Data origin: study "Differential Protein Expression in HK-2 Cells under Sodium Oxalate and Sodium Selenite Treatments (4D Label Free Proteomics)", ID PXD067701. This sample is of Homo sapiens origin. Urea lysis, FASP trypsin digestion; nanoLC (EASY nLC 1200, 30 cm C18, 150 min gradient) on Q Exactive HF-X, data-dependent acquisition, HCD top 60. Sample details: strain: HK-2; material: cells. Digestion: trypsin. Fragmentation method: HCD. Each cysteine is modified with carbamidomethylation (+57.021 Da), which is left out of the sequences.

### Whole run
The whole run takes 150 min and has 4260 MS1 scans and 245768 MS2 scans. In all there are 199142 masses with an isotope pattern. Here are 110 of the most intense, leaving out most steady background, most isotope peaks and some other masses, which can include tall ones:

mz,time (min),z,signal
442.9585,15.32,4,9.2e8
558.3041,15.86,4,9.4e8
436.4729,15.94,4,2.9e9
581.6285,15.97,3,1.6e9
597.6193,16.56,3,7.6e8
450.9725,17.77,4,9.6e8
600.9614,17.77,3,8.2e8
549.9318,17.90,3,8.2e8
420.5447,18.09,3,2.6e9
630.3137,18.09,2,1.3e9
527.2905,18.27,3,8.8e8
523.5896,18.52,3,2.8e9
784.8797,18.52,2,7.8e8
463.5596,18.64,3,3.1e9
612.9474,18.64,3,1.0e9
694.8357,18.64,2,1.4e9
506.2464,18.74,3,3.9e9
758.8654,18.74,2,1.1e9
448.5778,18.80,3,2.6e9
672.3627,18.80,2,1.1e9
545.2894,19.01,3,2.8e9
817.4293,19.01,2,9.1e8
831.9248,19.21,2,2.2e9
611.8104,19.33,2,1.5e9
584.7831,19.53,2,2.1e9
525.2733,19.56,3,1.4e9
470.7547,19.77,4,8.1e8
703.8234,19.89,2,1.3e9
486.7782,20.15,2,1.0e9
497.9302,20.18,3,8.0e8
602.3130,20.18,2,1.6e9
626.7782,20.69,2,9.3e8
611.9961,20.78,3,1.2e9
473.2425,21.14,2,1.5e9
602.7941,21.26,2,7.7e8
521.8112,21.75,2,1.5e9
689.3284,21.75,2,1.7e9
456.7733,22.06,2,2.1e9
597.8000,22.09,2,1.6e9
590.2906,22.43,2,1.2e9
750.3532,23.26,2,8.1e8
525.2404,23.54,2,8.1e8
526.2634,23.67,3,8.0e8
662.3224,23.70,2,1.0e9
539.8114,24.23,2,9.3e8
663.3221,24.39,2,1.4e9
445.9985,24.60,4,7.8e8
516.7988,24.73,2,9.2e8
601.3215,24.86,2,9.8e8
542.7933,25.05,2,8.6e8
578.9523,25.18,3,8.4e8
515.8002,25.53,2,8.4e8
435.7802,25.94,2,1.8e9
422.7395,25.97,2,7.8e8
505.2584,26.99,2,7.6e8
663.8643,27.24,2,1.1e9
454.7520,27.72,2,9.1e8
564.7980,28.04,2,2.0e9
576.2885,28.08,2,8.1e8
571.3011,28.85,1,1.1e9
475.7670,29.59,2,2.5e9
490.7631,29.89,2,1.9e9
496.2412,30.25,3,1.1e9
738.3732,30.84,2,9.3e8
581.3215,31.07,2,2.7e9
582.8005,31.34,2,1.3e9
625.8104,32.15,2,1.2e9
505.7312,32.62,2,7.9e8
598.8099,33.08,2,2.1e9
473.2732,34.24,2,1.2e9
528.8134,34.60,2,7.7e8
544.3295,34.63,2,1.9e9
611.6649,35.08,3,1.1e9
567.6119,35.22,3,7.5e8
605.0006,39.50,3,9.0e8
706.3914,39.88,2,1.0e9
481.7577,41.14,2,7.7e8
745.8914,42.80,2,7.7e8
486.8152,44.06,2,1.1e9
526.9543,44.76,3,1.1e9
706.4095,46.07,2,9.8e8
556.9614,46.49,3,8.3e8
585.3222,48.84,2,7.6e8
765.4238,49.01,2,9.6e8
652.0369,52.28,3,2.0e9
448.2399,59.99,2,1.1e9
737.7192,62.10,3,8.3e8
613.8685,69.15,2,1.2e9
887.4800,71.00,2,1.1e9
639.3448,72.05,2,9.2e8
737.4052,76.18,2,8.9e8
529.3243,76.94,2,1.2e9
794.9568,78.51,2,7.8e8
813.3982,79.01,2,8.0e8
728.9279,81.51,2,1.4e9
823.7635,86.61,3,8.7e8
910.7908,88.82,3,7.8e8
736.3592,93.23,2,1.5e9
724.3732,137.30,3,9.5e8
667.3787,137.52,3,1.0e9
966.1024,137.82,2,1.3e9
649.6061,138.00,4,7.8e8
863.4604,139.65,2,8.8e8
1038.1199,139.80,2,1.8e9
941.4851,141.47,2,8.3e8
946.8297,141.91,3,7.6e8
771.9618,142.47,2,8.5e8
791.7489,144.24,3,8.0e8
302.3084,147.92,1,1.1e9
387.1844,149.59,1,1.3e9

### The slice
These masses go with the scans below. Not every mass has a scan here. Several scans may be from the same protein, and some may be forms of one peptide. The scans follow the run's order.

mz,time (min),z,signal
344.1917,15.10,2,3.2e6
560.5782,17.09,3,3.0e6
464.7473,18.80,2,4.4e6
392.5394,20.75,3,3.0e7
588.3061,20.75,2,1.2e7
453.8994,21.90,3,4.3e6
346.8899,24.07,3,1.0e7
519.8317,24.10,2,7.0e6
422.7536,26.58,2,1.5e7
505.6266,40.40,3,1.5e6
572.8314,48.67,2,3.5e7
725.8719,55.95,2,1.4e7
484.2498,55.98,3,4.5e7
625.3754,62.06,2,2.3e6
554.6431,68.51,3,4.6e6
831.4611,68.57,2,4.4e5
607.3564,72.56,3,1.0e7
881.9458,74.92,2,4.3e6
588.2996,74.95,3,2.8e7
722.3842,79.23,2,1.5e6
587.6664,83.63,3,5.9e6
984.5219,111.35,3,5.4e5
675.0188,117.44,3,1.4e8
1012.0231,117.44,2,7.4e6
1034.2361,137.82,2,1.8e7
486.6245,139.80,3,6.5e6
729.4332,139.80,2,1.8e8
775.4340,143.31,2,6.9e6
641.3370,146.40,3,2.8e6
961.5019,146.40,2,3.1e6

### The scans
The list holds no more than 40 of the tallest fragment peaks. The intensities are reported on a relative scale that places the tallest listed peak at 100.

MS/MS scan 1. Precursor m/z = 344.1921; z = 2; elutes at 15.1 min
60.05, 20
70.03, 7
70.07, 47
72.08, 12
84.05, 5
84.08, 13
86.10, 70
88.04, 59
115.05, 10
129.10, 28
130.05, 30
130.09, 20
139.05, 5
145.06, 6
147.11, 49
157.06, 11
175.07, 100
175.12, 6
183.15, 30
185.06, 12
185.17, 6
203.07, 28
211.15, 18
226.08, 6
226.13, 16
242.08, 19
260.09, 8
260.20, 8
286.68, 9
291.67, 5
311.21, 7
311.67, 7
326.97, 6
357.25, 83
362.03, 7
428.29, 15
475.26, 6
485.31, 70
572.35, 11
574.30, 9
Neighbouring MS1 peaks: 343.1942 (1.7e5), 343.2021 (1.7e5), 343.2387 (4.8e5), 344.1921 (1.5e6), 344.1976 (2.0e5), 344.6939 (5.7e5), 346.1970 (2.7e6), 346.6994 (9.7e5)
Best match: DSGAPIK (99%)
Protein: ATP synthase F(1) complex subunit beta, mitochondrial (ATP5F1B, P06576)
Assigned peaks: 147.11 = y1, 260.20 = y2, 357.25 = y3, 428.29 = y4, 485.31 = y5, 572.35 = y6, 286.68 = y6^2, 203.07 = b2, 260.09 = b3, 129.10 = y1-H2O, 130.09 = y1-NH3, 185.06 = b2-H2O, 242.08 = b3-H2O, 88.04 = a1, 175.07 = a2, 145.06 = internal-SG, 183.15 = internal-PI-CO, 211.15 = internal-PI, 60.05 = immonium S, 70.07 = immonium P, 84.08 = immonium K-NH3, 86.10 = immonium L/I

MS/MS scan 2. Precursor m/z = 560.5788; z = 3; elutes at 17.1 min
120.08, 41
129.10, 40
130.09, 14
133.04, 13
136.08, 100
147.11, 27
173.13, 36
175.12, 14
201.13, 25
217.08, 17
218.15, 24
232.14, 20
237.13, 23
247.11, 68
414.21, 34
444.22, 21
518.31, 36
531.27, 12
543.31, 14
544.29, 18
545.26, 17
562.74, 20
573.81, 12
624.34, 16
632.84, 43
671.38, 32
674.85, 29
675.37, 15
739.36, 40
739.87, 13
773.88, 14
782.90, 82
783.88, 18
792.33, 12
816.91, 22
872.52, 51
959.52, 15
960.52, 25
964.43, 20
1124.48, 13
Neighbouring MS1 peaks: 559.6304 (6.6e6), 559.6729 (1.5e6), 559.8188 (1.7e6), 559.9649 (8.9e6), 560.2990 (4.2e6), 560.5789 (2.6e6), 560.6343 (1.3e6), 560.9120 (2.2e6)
Best match: AGYTYCGSCAAHAYK (55%)
Protein: Protein MEMO1 (MEMO1, Q9Y316), if the peptide is right
Assigned peaks: 147.11 = y1, 964.43 = y9, 1124.48 = y10, 562.74 = y10^2, 129.10 = y1-H2O, 130.09 = y1-NH3, 133.04 = immonium C(cam), 136.08 = immonium Y

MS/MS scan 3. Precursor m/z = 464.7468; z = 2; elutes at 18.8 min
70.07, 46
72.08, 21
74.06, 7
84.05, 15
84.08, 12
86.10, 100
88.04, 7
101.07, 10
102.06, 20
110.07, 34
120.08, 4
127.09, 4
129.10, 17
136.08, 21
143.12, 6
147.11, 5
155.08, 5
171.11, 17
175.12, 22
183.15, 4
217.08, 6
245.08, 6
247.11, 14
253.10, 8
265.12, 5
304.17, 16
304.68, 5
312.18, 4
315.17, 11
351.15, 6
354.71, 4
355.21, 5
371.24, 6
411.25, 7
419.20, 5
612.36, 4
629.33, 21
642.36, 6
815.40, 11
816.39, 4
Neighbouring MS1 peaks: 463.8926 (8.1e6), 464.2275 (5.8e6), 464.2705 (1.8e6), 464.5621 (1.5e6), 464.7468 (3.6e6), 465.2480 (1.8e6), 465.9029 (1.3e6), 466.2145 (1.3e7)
Best match: IGEPIDER (99%)
Protein: ATP synthase F(1) complex subunit beta, mitochondrial (ATP5F1B, P06576)
Assigned peaks: 175.12 = y1, 304.17 = y2, 419.20 = y3, 629.33 = y5, 315.17 = y5^2, 815.40 = y7, 171.11 = b2, 143.12 = a2, 217.08 = internal-DE-CO, 245.08 = internal-DE, 70.07 = immonium P, 84.05 = immonium E-H2O, 86.10 = immonium L/I, 88.04 = immonium D, 102.06 = immonium E

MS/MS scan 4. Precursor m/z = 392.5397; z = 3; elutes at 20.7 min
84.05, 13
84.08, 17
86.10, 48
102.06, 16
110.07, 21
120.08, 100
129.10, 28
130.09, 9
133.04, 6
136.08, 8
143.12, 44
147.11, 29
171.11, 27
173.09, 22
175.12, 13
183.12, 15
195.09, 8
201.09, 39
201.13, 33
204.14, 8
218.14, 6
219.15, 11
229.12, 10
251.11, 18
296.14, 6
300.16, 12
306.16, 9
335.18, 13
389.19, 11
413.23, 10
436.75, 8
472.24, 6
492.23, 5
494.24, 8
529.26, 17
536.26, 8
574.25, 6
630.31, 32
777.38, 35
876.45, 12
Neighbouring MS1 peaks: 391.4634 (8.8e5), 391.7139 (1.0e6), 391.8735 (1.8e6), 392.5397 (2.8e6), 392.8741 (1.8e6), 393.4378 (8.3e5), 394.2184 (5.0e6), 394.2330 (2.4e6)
Best match: VAEVFTGHMGK (99%)
Protein: ATP synthase F(1) complex subunit beta, mitochondrial (ATP5F1B, P06576)
Assigned peaks: 147.11 = y1, 204.14 = y2, 335.18 = y3, 472.24 = y4, 529.26 = y5, 630.31 = y6, 777.38 = y7, 389.19 = y7^2, 876.45 = y8, 171.11 = b2, 300.16 = b3, 129.10 = y1-H2O, 130.09 = y1-NH3, 494.24 = y9-H2O^2, 143.12 = a2, 173.09 = internal-AE-CO, 195.09 = internal-GH, 201.09 = internal-AE, 201.13 = internal-EV-CO, 229.12 = internal-EV, 296.14 = internal-TGH, 84.05 = immonium E-H2O, 84.08 = immonium K-NH3, 102.06 = immonium E, 110.07 = immonium H, 120.08 = immonium F

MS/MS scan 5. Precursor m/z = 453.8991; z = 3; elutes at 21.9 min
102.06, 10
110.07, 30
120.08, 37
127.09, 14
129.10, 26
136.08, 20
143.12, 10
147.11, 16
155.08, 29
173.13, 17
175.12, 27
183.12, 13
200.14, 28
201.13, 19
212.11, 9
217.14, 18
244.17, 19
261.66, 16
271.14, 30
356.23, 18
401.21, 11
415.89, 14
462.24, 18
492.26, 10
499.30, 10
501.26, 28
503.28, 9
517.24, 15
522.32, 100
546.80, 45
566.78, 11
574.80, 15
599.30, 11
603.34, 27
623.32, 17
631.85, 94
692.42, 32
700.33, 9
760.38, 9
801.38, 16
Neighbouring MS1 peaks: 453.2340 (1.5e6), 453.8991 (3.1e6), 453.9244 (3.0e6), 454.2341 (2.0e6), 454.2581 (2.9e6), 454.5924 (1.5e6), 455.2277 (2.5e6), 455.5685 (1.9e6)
Best match: NIVGSEHYDVAR (80%)
Protein: ATP synthase F(1) complex subunit beta, mitochondrial (ATP5F1B, P06576), if the peptide is right
Assigned peaks: 175.12 = y1, 623.32 = y5, 760.38 = y6, 517.24 = y9^2, 566.78 = y10^2, 415.89 = y11^3, 200.14 = a2, 102.06 = immonium E, 110.07 = immonium H, 136.08 = immonium Y

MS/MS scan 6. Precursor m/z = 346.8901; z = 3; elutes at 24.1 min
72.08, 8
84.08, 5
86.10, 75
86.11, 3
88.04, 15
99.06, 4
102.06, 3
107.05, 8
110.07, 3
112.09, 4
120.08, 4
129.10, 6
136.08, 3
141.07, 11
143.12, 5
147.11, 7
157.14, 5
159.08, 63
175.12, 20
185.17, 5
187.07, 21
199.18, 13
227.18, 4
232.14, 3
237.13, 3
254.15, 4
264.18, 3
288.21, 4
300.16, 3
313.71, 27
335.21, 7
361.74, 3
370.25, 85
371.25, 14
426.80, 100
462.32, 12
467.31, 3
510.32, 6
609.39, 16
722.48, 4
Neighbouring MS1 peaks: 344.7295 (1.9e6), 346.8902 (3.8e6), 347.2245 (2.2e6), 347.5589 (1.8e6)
Best match: DALIVRPVR (99%)
Protein: ADP-dependent glucokinase (ADPGK, Q9BRR6)
Assigned peaks: 175.12 = y1, 371.25 = y3, 264.18 = y4^2, 313.71 = y5^2, 370.25 = y6^2, 426.80 = y7^2, 462.32 = y8^2, 187.07 = b2, 300.16 = b3, 510.32 = y4-NH3, 609.39 = y5-NH3, 722.48 = y6-NH3, 361.74 = y6-NH3^2, 88.04 = a1, 159.08 = a2, 199.18 = internal-LI-CO, 227.18 = internal-LI, 72.08 = immonium V, 86.10 = immonium L/I, 112.09 = immonium R-NH3

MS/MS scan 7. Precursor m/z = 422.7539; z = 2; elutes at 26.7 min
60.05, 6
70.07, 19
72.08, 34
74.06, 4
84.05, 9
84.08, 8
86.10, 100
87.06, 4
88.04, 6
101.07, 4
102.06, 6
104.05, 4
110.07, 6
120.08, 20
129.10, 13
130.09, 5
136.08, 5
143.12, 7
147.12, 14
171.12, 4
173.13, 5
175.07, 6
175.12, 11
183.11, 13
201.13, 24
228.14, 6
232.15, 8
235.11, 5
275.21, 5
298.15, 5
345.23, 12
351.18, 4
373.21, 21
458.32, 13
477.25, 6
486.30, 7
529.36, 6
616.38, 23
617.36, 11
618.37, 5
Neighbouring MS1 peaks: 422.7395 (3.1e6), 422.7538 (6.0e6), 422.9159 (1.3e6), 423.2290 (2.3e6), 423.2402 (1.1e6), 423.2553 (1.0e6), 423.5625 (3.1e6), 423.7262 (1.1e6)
Best match: EVSALLGR (99%)
Protein: ATP synthase F(1) complex subunit beta, mitochondrial (ATP5F1B, P06576)
Assigned peaks: 175.12 = y1, 232.15 = y2, 345.23 = y3, 458.32 = y4, 529.36 = y5, 616.38 = y6, 298.15 = b3-H2O, 102.06 = a1, 201.13 = a2, 143.12 = internal-LG-CO, 171.12 = internal-LG, 60.05 = immonium S, 72.08 = immonium V, 84.05 = immonium E-H2O, 86.10 = immonium L/I

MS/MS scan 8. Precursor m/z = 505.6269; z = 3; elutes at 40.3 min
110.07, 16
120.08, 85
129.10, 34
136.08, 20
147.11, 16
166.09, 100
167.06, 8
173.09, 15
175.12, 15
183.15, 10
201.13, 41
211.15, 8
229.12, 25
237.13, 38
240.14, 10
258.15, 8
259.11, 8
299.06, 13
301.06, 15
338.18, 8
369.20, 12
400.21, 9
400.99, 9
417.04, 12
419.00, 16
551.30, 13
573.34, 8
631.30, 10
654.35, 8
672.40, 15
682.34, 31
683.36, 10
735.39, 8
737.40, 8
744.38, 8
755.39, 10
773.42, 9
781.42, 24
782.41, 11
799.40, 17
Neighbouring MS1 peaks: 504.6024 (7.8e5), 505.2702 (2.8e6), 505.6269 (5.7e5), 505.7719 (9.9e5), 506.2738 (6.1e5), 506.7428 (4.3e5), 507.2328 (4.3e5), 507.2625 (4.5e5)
Best match: QHGPPNIVVAIAGNK (90%)
Protein: Ras-related protein Rab-22A (RAB22A, Q9UL26)
Assigned peaks: 147.11 = y1, 573.34 = y6, 672.40 = y7, 631.30 = b6, 744.38 = b7, 129.10 = y1-H2O, 110.07 = immonium H

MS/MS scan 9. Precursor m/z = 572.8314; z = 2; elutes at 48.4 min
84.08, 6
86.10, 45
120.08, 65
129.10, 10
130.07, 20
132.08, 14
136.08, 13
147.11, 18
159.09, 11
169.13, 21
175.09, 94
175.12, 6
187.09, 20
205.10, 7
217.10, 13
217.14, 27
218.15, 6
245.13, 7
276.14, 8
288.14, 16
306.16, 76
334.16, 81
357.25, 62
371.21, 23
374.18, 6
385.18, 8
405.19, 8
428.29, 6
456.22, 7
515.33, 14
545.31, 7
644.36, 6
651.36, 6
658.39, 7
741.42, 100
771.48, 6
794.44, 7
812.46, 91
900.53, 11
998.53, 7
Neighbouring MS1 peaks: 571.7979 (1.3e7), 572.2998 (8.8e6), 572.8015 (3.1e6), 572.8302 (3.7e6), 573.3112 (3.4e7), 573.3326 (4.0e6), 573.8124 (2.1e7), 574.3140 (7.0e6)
Best match: IMELINNVAK (85%)
Protein: ATP synthase F(1) complex subunit beta, mitochondrial (ATP5F1B, P06576)
Assigned peaks: 147.11 = y1, 218.15 = y2, 545.31 = y5, 658.39 = y6, 771.48 = y7, 900.53 = y8, 245.13 = b2, 374.18 = b3, 998.53 = b9, 129.10 = y1-H2O, 217.14 = a2, 84.08 = immonium K-NH3, 86.10 = immonium L/I

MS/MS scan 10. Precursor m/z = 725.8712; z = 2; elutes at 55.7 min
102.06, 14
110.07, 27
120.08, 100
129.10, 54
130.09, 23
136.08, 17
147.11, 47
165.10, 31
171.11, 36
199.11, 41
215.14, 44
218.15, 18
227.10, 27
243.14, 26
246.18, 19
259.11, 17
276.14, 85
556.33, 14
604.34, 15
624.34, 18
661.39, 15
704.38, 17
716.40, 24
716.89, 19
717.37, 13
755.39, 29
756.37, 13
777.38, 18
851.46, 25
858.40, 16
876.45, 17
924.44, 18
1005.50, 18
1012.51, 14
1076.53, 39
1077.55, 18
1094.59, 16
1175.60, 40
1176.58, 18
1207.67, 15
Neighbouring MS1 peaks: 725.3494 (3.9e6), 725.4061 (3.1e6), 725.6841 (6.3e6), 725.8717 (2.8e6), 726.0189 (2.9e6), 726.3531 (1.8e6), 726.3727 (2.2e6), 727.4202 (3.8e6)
Against scan 4, the neutral mass is about 275.13 Da heavier. Recurring here: scan 4's y1, y7 and y8.
Best match: FQVAEVFTGHMGK (99%)
Protein: ATP synthase F(1) complex subunit beta, mitochondrial (ATP5F1B, P06576)
Assigned peaks: 147.11 = y1, 777.38 = y7, 876.45 = y8, 1005.50 = y9, 1076.53 = y10, 1175.60 = y11, 276.14 = b2, 129.10 = y1-H2O, 130.09 = y1-NH3, 259.11 = b2-NH3, 102.06 = immonium E, 110.07 = immonium H, 120.08 = immonium F

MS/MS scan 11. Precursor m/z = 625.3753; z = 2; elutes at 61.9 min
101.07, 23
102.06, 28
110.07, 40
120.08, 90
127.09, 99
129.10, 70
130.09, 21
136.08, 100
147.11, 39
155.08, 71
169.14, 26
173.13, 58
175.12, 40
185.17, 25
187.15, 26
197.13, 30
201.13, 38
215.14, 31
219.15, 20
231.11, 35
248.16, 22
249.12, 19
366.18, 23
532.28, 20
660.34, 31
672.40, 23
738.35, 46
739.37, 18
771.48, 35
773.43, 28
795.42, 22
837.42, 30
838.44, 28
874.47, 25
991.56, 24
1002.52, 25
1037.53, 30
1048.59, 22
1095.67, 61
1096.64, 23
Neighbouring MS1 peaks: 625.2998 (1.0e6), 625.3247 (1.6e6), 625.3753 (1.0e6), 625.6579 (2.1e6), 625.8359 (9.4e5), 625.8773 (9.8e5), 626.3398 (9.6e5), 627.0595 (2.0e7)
Compared with scan 8, the neutral mass is about 265.12 Da lighter. Shared peaks include scan 8's y1 and y7. Shifted by that mass: scan 8's b6 to 366.18 (b4 here).
Best match: GPPNIVVAIAGNK (80%)
Protein: Ras-related protein Rab-22A (RAB22A, Q9UL26), if the peptide is right
Assigned peaks: 147.11 = y1, 672.40 = y7, 771.48 = y8, 1095.67 = y11, 155.08 = b2, 366.18 = b4, 129.10 = y1-H2O, 130.09 = y1-NH3, 127.09 = a2

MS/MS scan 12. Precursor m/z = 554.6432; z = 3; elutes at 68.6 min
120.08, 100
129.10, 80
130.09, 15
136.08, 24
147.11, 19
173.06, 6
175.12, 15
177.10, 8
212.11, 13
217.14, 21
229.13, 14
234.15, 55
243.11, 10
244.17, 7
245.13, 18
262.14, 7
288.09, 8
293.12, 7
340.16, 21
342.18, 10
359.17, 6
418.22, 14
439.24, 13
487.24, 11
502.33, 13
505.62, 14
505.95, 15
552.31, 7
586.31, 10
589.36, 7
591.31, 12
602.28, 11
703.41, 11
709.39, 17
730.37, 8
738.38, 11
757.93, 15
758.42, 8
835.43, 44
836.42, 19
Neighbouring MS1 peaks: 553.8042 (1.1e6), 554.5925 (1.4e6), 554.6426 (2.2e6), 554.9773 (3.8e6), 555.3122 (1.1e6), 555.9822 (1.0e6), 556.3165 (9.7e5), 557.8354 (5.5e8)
Best match: FPNQVLKPFLEDSK (99%)
Protein: Large ribosomal subunit protein uL10m (MRPL10, Q7Z7H8)
Assigned peaks: 147.11 = y1, 234.15 = y2, 591.31 = y5, 738.38 = y6, 835.43 = y7, 418.22 = y7^2, 709.39 = y12^2, 757.93 = y13^2, 505.62 = y13^3, 245.13 = b2, 359.17 = b3, 487.24 = b4, 586.31 = b5, 758.42 = b13^2, 129.10 = y1-H2O, 130.09 = y1-NH3, 217.14 = a2, 212.11 = internal-PN, 243.11 = internal-NQ, 340.16 = internal-PNQ, 342.18 = internal-NQV, 439.24 = internal-PNQV, 120.08 = immonium F, 505.95 = y13^3 isotope

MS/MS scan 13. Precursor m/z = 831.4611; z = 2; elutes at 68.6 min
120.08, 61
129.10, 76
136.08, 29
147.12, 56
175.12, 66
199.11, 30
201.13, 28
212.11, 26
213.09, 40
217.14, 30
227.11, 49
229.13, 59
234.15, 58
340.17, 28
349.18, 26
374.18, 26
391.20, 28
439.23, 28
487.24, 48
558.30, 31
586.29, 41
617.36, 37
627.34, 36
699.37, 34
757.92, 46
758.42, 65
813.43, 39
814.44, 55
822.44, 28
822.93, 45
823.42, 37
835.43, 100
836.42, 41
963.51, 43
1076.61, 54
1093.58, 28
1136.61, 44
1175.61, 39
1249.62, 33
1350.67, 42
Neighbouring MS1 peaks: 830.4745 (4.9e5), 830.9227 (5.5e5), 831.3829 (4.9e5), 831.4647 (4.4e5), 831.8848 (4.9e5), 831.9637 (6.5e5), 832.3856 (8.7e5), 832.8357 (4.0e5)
The same neutral mass as scan 12, at another charge and at about the same time. The peaks in common include scan 12's b4, b5, b13^2, y1, y2, y7 and y13^2.
Best match: FPNQVLKPFLEDSK (99%)
Protein: Large ribosomal subunit protein uL10m (MRPL10, Q7Z7H8)
Assigned peaks: 147.12 = y1, 234.15 = y2, 349.18 = y3, 835.43 = y7, 963.51 = y8, 1076.61 = y9, 757.92 = y13^2, 487.24 = b4, 586.29 = b5, 758.42 = b13^2, 129.10 = y1-H2O, 217.14 = a2, 822.44 = parent-H2O^2, 822.93 = parent-NH3^2, 340.17 = internal-PNQ, 120.08 = immonium F

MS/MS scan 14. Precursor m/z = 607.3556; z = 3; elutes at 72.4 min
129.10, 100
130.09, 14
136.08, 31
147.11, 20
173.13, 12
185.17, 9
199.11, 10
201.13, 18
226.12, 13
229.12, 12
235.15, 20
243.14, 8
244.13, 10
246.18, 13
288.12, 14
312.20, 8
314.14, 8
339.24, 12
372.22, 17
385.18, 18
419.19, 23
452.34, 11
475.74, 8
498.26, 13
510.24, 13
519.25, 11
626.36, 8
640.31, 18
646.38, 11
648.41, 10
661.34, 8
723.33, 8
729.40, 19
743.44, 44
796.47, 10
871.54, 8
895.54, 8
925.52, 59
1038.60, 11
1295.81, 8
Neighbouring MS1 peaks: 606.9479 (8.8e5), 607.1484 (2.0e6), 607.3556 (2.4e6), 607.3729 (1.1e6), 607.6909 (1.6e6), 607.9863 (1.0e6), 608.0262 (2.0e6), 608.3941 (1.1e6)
Best match: LDSGAPIKIPVGPETLGR (60%)
Protein: ATP synthase F(1) complex subunit beta, mitochondrial (ATP5F1B, P06576), if the peptide is right
Assigned peaks: 729.40 = y7, 925.52 = y9, 1038.60 = y10, 796.47 = y16^2, 229.12 = b2, 895.54 = b9, 201.13 = a2, 226.12 = internal-GAP, 339.24 = internal-PIK, 385.18 = internal-GPET, 498.26 = internal-PETLG

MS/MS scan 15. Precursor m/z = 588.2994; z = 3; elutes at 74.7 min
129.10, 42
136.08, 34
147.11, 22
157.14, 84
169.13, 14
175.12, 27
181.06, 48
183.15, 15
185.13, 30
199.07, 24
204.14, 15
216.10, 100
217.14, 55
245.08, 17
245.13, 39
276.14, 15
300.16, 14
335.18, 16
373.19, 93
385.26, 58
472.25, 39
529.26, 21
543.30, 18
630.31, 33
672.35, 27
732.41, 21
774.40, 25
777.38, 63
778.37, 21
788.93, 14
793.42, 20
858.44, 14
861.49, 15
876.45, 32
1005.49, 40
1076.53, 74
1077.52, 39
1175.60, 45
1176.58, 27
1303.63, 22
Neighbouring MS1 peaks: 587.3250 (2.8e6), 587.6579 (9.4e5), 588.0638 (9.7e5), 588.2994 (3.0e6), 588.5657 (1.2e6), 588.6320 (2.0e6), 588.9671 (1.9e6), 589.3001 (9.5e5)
Relative to scan 10, this peptide measures about 312.15 Da heavier. Recurring here: that scan's y1, y7, y8, y9, y10 and y11.
Best match: SQPFQVAEVFTGHMGK (99%)
Protein: ATP synthase F(1) complex subunit beta, mitochondrial (ATP5F1B, P06576)
Assigned peaks: 147.11 = y1, 204.14 = y2, 335.18 = y3, 529.26 = y5, 630.31 = y6, 777.38 = y7, 876.45 = y8, 1005.49 = y9, 1076.53 = y10, 1175.60 = y11, 774.40 = y14^2, 216.10 = b2, 129.10 = y1-H2O, 858.44 = y8-H2O, 199.07 = b2-NH3, 300.16 = internal-VAE, 373.19 = internal-QPF, 543.30 = internal-PFQVA, 672.35 = internal-PFQVAE

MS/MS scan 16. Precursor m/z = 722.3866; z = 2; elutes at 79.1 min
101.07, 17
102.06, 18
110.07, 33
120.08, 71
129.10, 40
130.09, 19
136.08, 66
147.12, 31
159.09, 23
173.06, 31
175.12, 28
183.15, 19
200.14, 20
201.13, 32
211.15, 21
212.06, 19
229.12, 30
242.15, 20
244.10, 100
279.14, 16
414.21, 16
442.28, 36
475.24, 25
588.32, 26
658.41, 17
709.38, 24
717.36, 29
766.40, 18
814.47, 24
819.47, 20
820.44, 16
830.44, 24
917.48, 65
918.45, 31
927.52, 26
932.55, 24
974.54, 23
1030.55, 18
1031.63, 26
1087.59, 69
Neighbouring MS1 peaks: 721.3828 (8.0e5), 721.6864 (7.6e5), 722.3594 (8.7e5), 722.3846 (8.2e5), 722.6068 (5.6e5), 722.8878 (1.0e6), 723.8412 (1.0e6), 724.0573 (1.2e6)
Best match: DGALGLSLEIGENR (99%)
Protein: PIH1 domain-containing protein 1 (PIH1D1, Q9NWS0)
Assigned peaks: 175.12 = y1, 475.24 = y4, 588.32 = y5, 717.36 = y6, 830.44 = y7, 917.48 = y8, 1030.55 = y9, 1087.59 = y10, 173.06 = b2, 244.10 = b3, 414.21 = b5, 709.38 = b8-H2O, 242.15 = internal-GAL, 102.06 = immonium E

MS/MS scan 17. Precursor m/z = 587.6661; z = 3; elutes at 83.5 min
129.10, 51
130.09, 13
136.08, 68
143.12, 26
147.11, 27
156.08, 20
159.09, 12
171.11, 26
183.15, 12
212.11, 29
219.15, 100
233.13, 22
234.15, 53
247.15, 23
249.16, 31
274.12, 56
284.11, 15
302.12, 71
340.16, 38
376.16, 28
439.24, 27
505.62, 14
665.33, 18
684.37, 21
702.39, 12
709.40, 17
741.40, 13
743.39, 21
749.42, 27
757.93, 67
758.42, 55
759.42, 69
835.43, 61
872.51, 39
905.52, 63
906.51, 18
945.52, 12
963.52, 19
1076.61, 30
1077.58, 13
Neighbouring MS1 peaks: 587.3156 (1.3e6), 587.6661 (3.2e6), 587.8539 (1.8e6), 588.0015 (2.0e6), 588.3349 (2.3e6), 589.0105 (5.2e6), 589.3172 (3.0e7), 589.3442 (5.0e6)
Against scan 12, the neutral mass is about 99.07 Da heavier. Recurring here: that scan's y2, y7, y12^2 and y13^3.
Best match: VFPNQVLKPFLEDSK (99%)
Protein: Large ribosomal subunit protein uL10m (MRPL10, Q7Z7H8)
Assigned peaks: 234.15 = y2, 835.43 = y7, 963.52 = y8, 1076.61 = y9, 709.40 = y12^2, 505.62 = y13^3, 247.15 = b2, 129.10 = y1-H2O, 130.09 = y1-NH3, 945.52 = y8-H2O, 219.15 = a2, 340.16 = internal-PNQ, 439.24 = internal-PNQV

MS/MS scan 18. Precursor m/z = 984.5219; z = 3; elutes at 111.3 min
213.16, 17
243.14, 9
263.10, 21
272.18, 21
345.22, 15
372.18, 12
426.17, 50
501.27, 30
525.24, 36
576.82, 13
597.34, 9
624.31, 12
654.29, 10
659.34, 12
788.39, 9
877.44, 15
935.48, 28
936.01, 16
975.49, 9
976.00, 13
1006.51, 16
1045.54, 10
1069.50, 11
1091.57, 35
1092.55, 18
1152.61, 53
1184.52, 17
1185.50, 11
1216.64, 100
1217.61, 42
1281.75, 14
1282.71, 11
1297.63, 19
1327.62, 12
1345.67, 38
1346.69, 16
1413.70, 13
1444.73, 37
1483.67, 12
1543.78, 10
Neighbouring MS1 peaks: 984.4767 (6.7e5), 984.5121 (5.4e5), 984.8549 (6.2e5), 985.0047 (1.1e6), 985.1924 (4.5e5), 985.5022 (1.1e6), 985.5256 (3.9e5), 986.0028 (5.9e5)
Best match: LVMGGPQQLYHLDAYIPLQINSHESK (60%)
Protein: PIH1 domain-containing protein 1 (PIH1D1, Q9NWS0), if the peptide is right
Assigned peaks: 1152.61 = y10, 576.82 = y10^2, 213.16 = b2, 1217.61 = b22-H2O^2

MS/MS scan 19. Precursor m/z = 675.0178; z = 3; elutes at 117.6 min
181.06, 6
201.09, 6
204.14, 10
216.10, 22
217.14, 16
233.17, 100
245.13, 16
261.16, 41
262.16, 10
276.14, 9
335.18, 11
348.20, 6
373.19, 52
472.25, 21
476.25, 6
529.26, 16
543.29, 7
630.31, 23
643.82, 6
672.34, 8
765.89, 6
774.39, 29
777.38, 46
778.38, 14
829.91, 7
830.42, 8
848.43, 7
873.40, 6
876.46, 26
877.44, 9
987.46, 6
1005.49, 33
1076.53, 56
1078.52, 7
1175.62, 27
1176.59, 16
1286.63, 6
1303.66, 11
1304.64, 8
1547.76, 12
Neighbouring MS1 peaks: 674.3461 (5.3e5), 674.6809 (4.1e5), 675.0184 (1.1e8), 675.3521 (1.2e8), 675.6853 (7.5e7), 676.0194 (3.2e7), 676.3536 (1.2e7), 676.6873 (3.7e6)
Compared with scan 15, this peptide measures about 260.16 Da heavier. The peaks in common include scan 15's y5, y6, y7, y8, y9, y10, y11 and y14^2. Moved by the same mass: scan 15's b2 to 476.25 (b4 here).
Best match: FLSQPFQVAEVFTGHMGK (99%)
Protein: ATP synthase F(1) complex subunit beta, mitochondrial (ATP5F1B, P06576)
Assigned peaks: 204.14 = y2, 335.18 = y3, 529.26 = y5, 630.31 = y6, 777.38 = y7, 876.46 = y8, 1005.49 = y9, 1076.53 = y10, 1175.62 = y11, 1303.66 = y12, 1547.76 = y14, 774.39 = y14^2, 261.16 = b2, 348.20 = b3, 476.25 = b4, 848.43 = b7, 1286.63 = y12-NH3, 643.82 = y12-NH3^2, 765.89 = y14-NH3^2, 829.91 = y15-NH3^2, 830.42 = b7-H2O, 233.17 = a2, 201.09 = internal-AE, 216.10 = internal-SQ, 217.14 = internal-PF-CO, 245.13 = internal-PF, 276.14 = internal-FQ, 373.19 = internal-QPF

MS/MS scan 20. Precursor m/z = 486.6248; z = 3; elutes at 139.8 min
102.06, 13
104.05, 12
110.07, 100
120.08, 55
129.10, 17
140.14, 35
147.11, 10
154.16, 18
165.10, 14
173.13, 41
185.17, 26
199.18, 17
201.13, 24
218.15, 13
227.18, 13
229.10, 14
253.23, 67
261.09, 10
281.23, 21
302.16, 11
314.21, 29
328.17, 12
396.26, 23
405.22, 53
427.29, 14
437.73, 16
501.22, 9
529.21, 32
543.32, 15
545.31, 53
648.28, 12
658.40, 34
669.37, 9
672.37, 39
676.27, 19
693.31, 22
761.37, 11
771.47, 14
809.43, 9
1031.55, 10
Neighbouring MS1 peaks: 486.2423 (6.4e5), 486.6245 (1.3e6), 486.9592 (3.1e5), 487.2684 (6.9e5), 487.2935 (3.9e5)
Relative to scan 9, the neutral mass is about 313.20 Da heavier. Shared peaks include scan 9's y1, y2, y5, y6 and y7.
Best match: TVLIMELINNVAK (99%)
Protein: ATP synthase F(1) complex subunit beta, mitochondrial (ATP5F1B, P06576)
Assigned peaks: 147.11 = y1, 218.15 = y2, 545.31 = y5, 658.40 = y6, 771.47 = y7, 1031.55 = y9, 201.13 = b2, 314.21 = b3, 427.29 = b4, 129.10 = y1-H2O, 669.37 = b6-H2O, 173.13 = a2, 102.06 = immonium E, 104.05 = immonium M

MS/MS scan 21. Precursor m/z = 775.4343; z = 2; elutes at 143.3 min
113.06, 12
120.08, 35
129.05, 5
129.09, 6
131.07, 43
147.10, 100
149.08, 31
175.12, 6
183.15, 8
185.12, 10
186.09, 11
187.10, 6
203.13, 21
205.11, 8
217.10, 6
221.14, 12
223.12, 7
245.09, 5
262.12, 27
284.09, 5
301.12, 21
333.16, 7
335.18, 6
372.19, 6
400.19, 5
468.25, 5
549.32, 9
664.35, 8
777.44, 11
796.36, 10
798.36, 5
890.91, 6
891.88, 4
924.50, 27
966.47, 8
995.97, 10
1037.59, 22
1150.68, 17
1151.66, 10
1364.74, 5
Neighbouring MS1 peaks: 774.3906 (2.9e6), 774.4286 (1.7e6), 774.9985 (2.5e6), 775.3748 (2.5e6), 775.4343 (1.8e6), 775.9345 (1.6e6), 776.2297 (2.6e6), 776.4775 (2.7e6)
Best match: GQDVLLFIDNIFR (99%)
Protein: ATP synthase F(1) complex subunit beta, mitochondrial (ATP5F1B, P06576)
Assigned peaks: 175.12 = y1, 549.32 = y4, 664.35 = y5, 777.44 = y6, 924.50 = y7, 1037.59 = y8, 1150.68 = y9, 186.09 = b2, 301.12 = b3, 400.19 = b4, 284.09 = b3-NH3, 372.19 = a4, 120.08 = immonium F

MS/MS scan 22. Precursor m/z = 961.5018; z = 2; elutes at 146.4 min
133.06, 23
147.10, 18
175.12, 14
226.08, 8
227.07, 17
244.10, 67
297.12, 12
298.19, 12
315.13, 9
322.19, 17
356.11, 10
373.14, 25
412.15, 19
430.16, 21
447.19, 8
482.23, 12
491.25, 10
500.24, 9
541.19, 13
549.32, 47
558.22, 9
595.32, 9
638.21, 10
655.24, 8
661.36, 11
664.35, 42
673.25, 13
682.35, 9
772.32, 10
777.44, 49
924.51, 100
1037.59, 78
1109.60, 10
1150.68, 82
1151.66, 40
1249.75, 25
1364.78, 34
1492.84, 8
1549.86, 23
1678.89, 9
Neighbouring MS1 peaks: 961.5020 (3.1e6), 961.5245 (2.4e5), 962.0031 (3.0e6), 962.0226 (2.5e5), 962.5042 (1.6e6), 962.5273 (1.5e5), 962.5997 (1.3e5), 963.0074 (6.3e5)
Compared with scan 21, the neutral mass is about 372.13 Da heavier. Recurring here: that scan's y1, y4, y5, y6, y7, y8 and y9. Shifted by that mass: scan 21's b2 to 558.22 (b5 here), b3 to 673.25 (b6 here), b4 to 772.32 (b7 here).
Best match: DQEGQDVLLFIDNIFR (99%)
Protein: ATP synthase F(1) complex subunit beta, mitochondrial (ATP5F1B, P06576)
Assigned peaks: 175.12 = y1, 322.19 = y2, 549.32 = y4, 664.35 = y5, 777.44 = y6, 924.51 = y7, 1037.59 = y8, 1150.68 = y9, 1249.75 = y10, 1364.78 = y11, 1492.84 = y12, 1549.86 = y13, 1678.89 = y14, 244.10 = b2, 373.14 = b3, 430.16 = b4, 558.22 = b5, 673.25 = b6, 772.32 = b7, 226.08 = b2-H2O, 227.07 = b2-NH3, 356.11 = b3-NH3, 412.15 = b4-H2O, 541.19 = b5-NH3, 655.24 = b6-H2O, 297.12 = internal-QEG-H2O, 315.13 = internal-QEG

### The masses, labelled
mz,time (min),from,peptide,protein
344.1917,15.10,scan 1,DSGAPIK,ATP5F1B
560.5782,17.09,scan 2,AGYTYCGSCAAHAYK (uncertain),"MEMO1, if the peptide is right"
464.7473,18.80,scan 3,IGEPIDER,ATP5F1B
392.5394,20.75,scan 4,VAEVFTGHMGK,ATP5F1B
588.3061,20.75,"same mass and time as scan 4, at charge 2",VAEVFTGHMGK,ATP5F1B
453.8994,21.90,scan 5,NIVGSEHYDVAR (uncertain),"ATP5F1B, if the peptide is right"
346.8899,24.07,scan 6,DALIVRPVR,ADPGK
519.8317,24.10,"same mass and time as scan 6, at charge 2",DALIVRPVR,ADPGK
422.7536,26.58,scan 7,EVSALLGR,ATP5F1B
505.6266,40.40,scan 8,QHGPPNIVVAIAGNK,RAB22A
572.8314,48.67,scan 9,IMELINNVAK,ATP5F1B
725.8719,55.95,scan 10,FQVAEVFTGHMGK,ATP5F1B
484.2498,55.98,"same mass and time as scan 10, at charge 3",FQVAEVFTGHMGK,ATP5F1B
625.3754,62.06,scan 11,GPPNIVVAIAGNK (uncertain),"RAB22A, if the peptide is right"
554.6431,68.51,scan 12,FPNQVLKPFLEDSK,MRPL10
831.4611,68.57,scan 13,FPNQVLKPFLEDSK,MRPL10
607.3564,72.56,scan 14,LDSGAPIKIPVGPETLGR (uncertain),"ATP5F1B, if the peptide is right"
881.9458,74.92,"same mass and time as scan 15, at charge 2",SQPFQVAEVFTGHMGK,ATP5F1B
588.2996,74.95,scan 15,SQPFQVAEVFTGHMGK,ATP5F1B
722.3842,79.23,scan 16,DGALGLSLEIGENR,PIH1D1
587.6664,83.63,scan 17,VFPNQVLKPFLEDSK,MRPL10
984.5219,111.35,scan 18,LVMGGPQQLYHLDAYIPLQINSHESK (uncertain),"PIH1D1, if the peptide is right"
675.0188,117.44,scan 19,FLSQPFQVAEVFTGHMGK,ATP5F1B
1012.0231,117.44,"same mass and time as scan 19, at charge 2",FLSQPFQVAEVFTGHMGK,ATP5F1B
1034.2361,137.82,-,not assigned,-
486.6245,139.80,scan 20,TVLIMELINNVAK,ATP5F1B
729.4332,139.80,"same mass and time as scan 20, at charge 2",TVLIMELINNVAK,ATP5F1B
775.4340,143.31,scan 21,GQDVLLFIDNIFR,ATP5F1B
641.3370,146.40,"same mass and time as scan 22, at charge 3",DQEGQDVLLFIDNIFR,ATP5F1B
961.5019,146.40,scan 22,DQEGQDVLLFIDNIFR,ATP5F1B

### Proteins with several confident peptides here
- Scans 1, 3, 4, 7, 9, 10, 15, 19, 20, 21 and 22: 11 peptides of ATP synthase F(1) complex subunit beta, mitochondrial (ATP5F1B, P06576). These scans cover residues 127-133, 148-155, 213-225, 295-310, 317-324 and 463-480 of its 529 residues. Scans 5 and 14 may belong here too.
- Scans 12, 13 and 17: 2 peptides of Large ribosomal subunit protein uL10m (MRPL10, Q7Z7H8). These scans cover residues 125-139 of its 261 residues.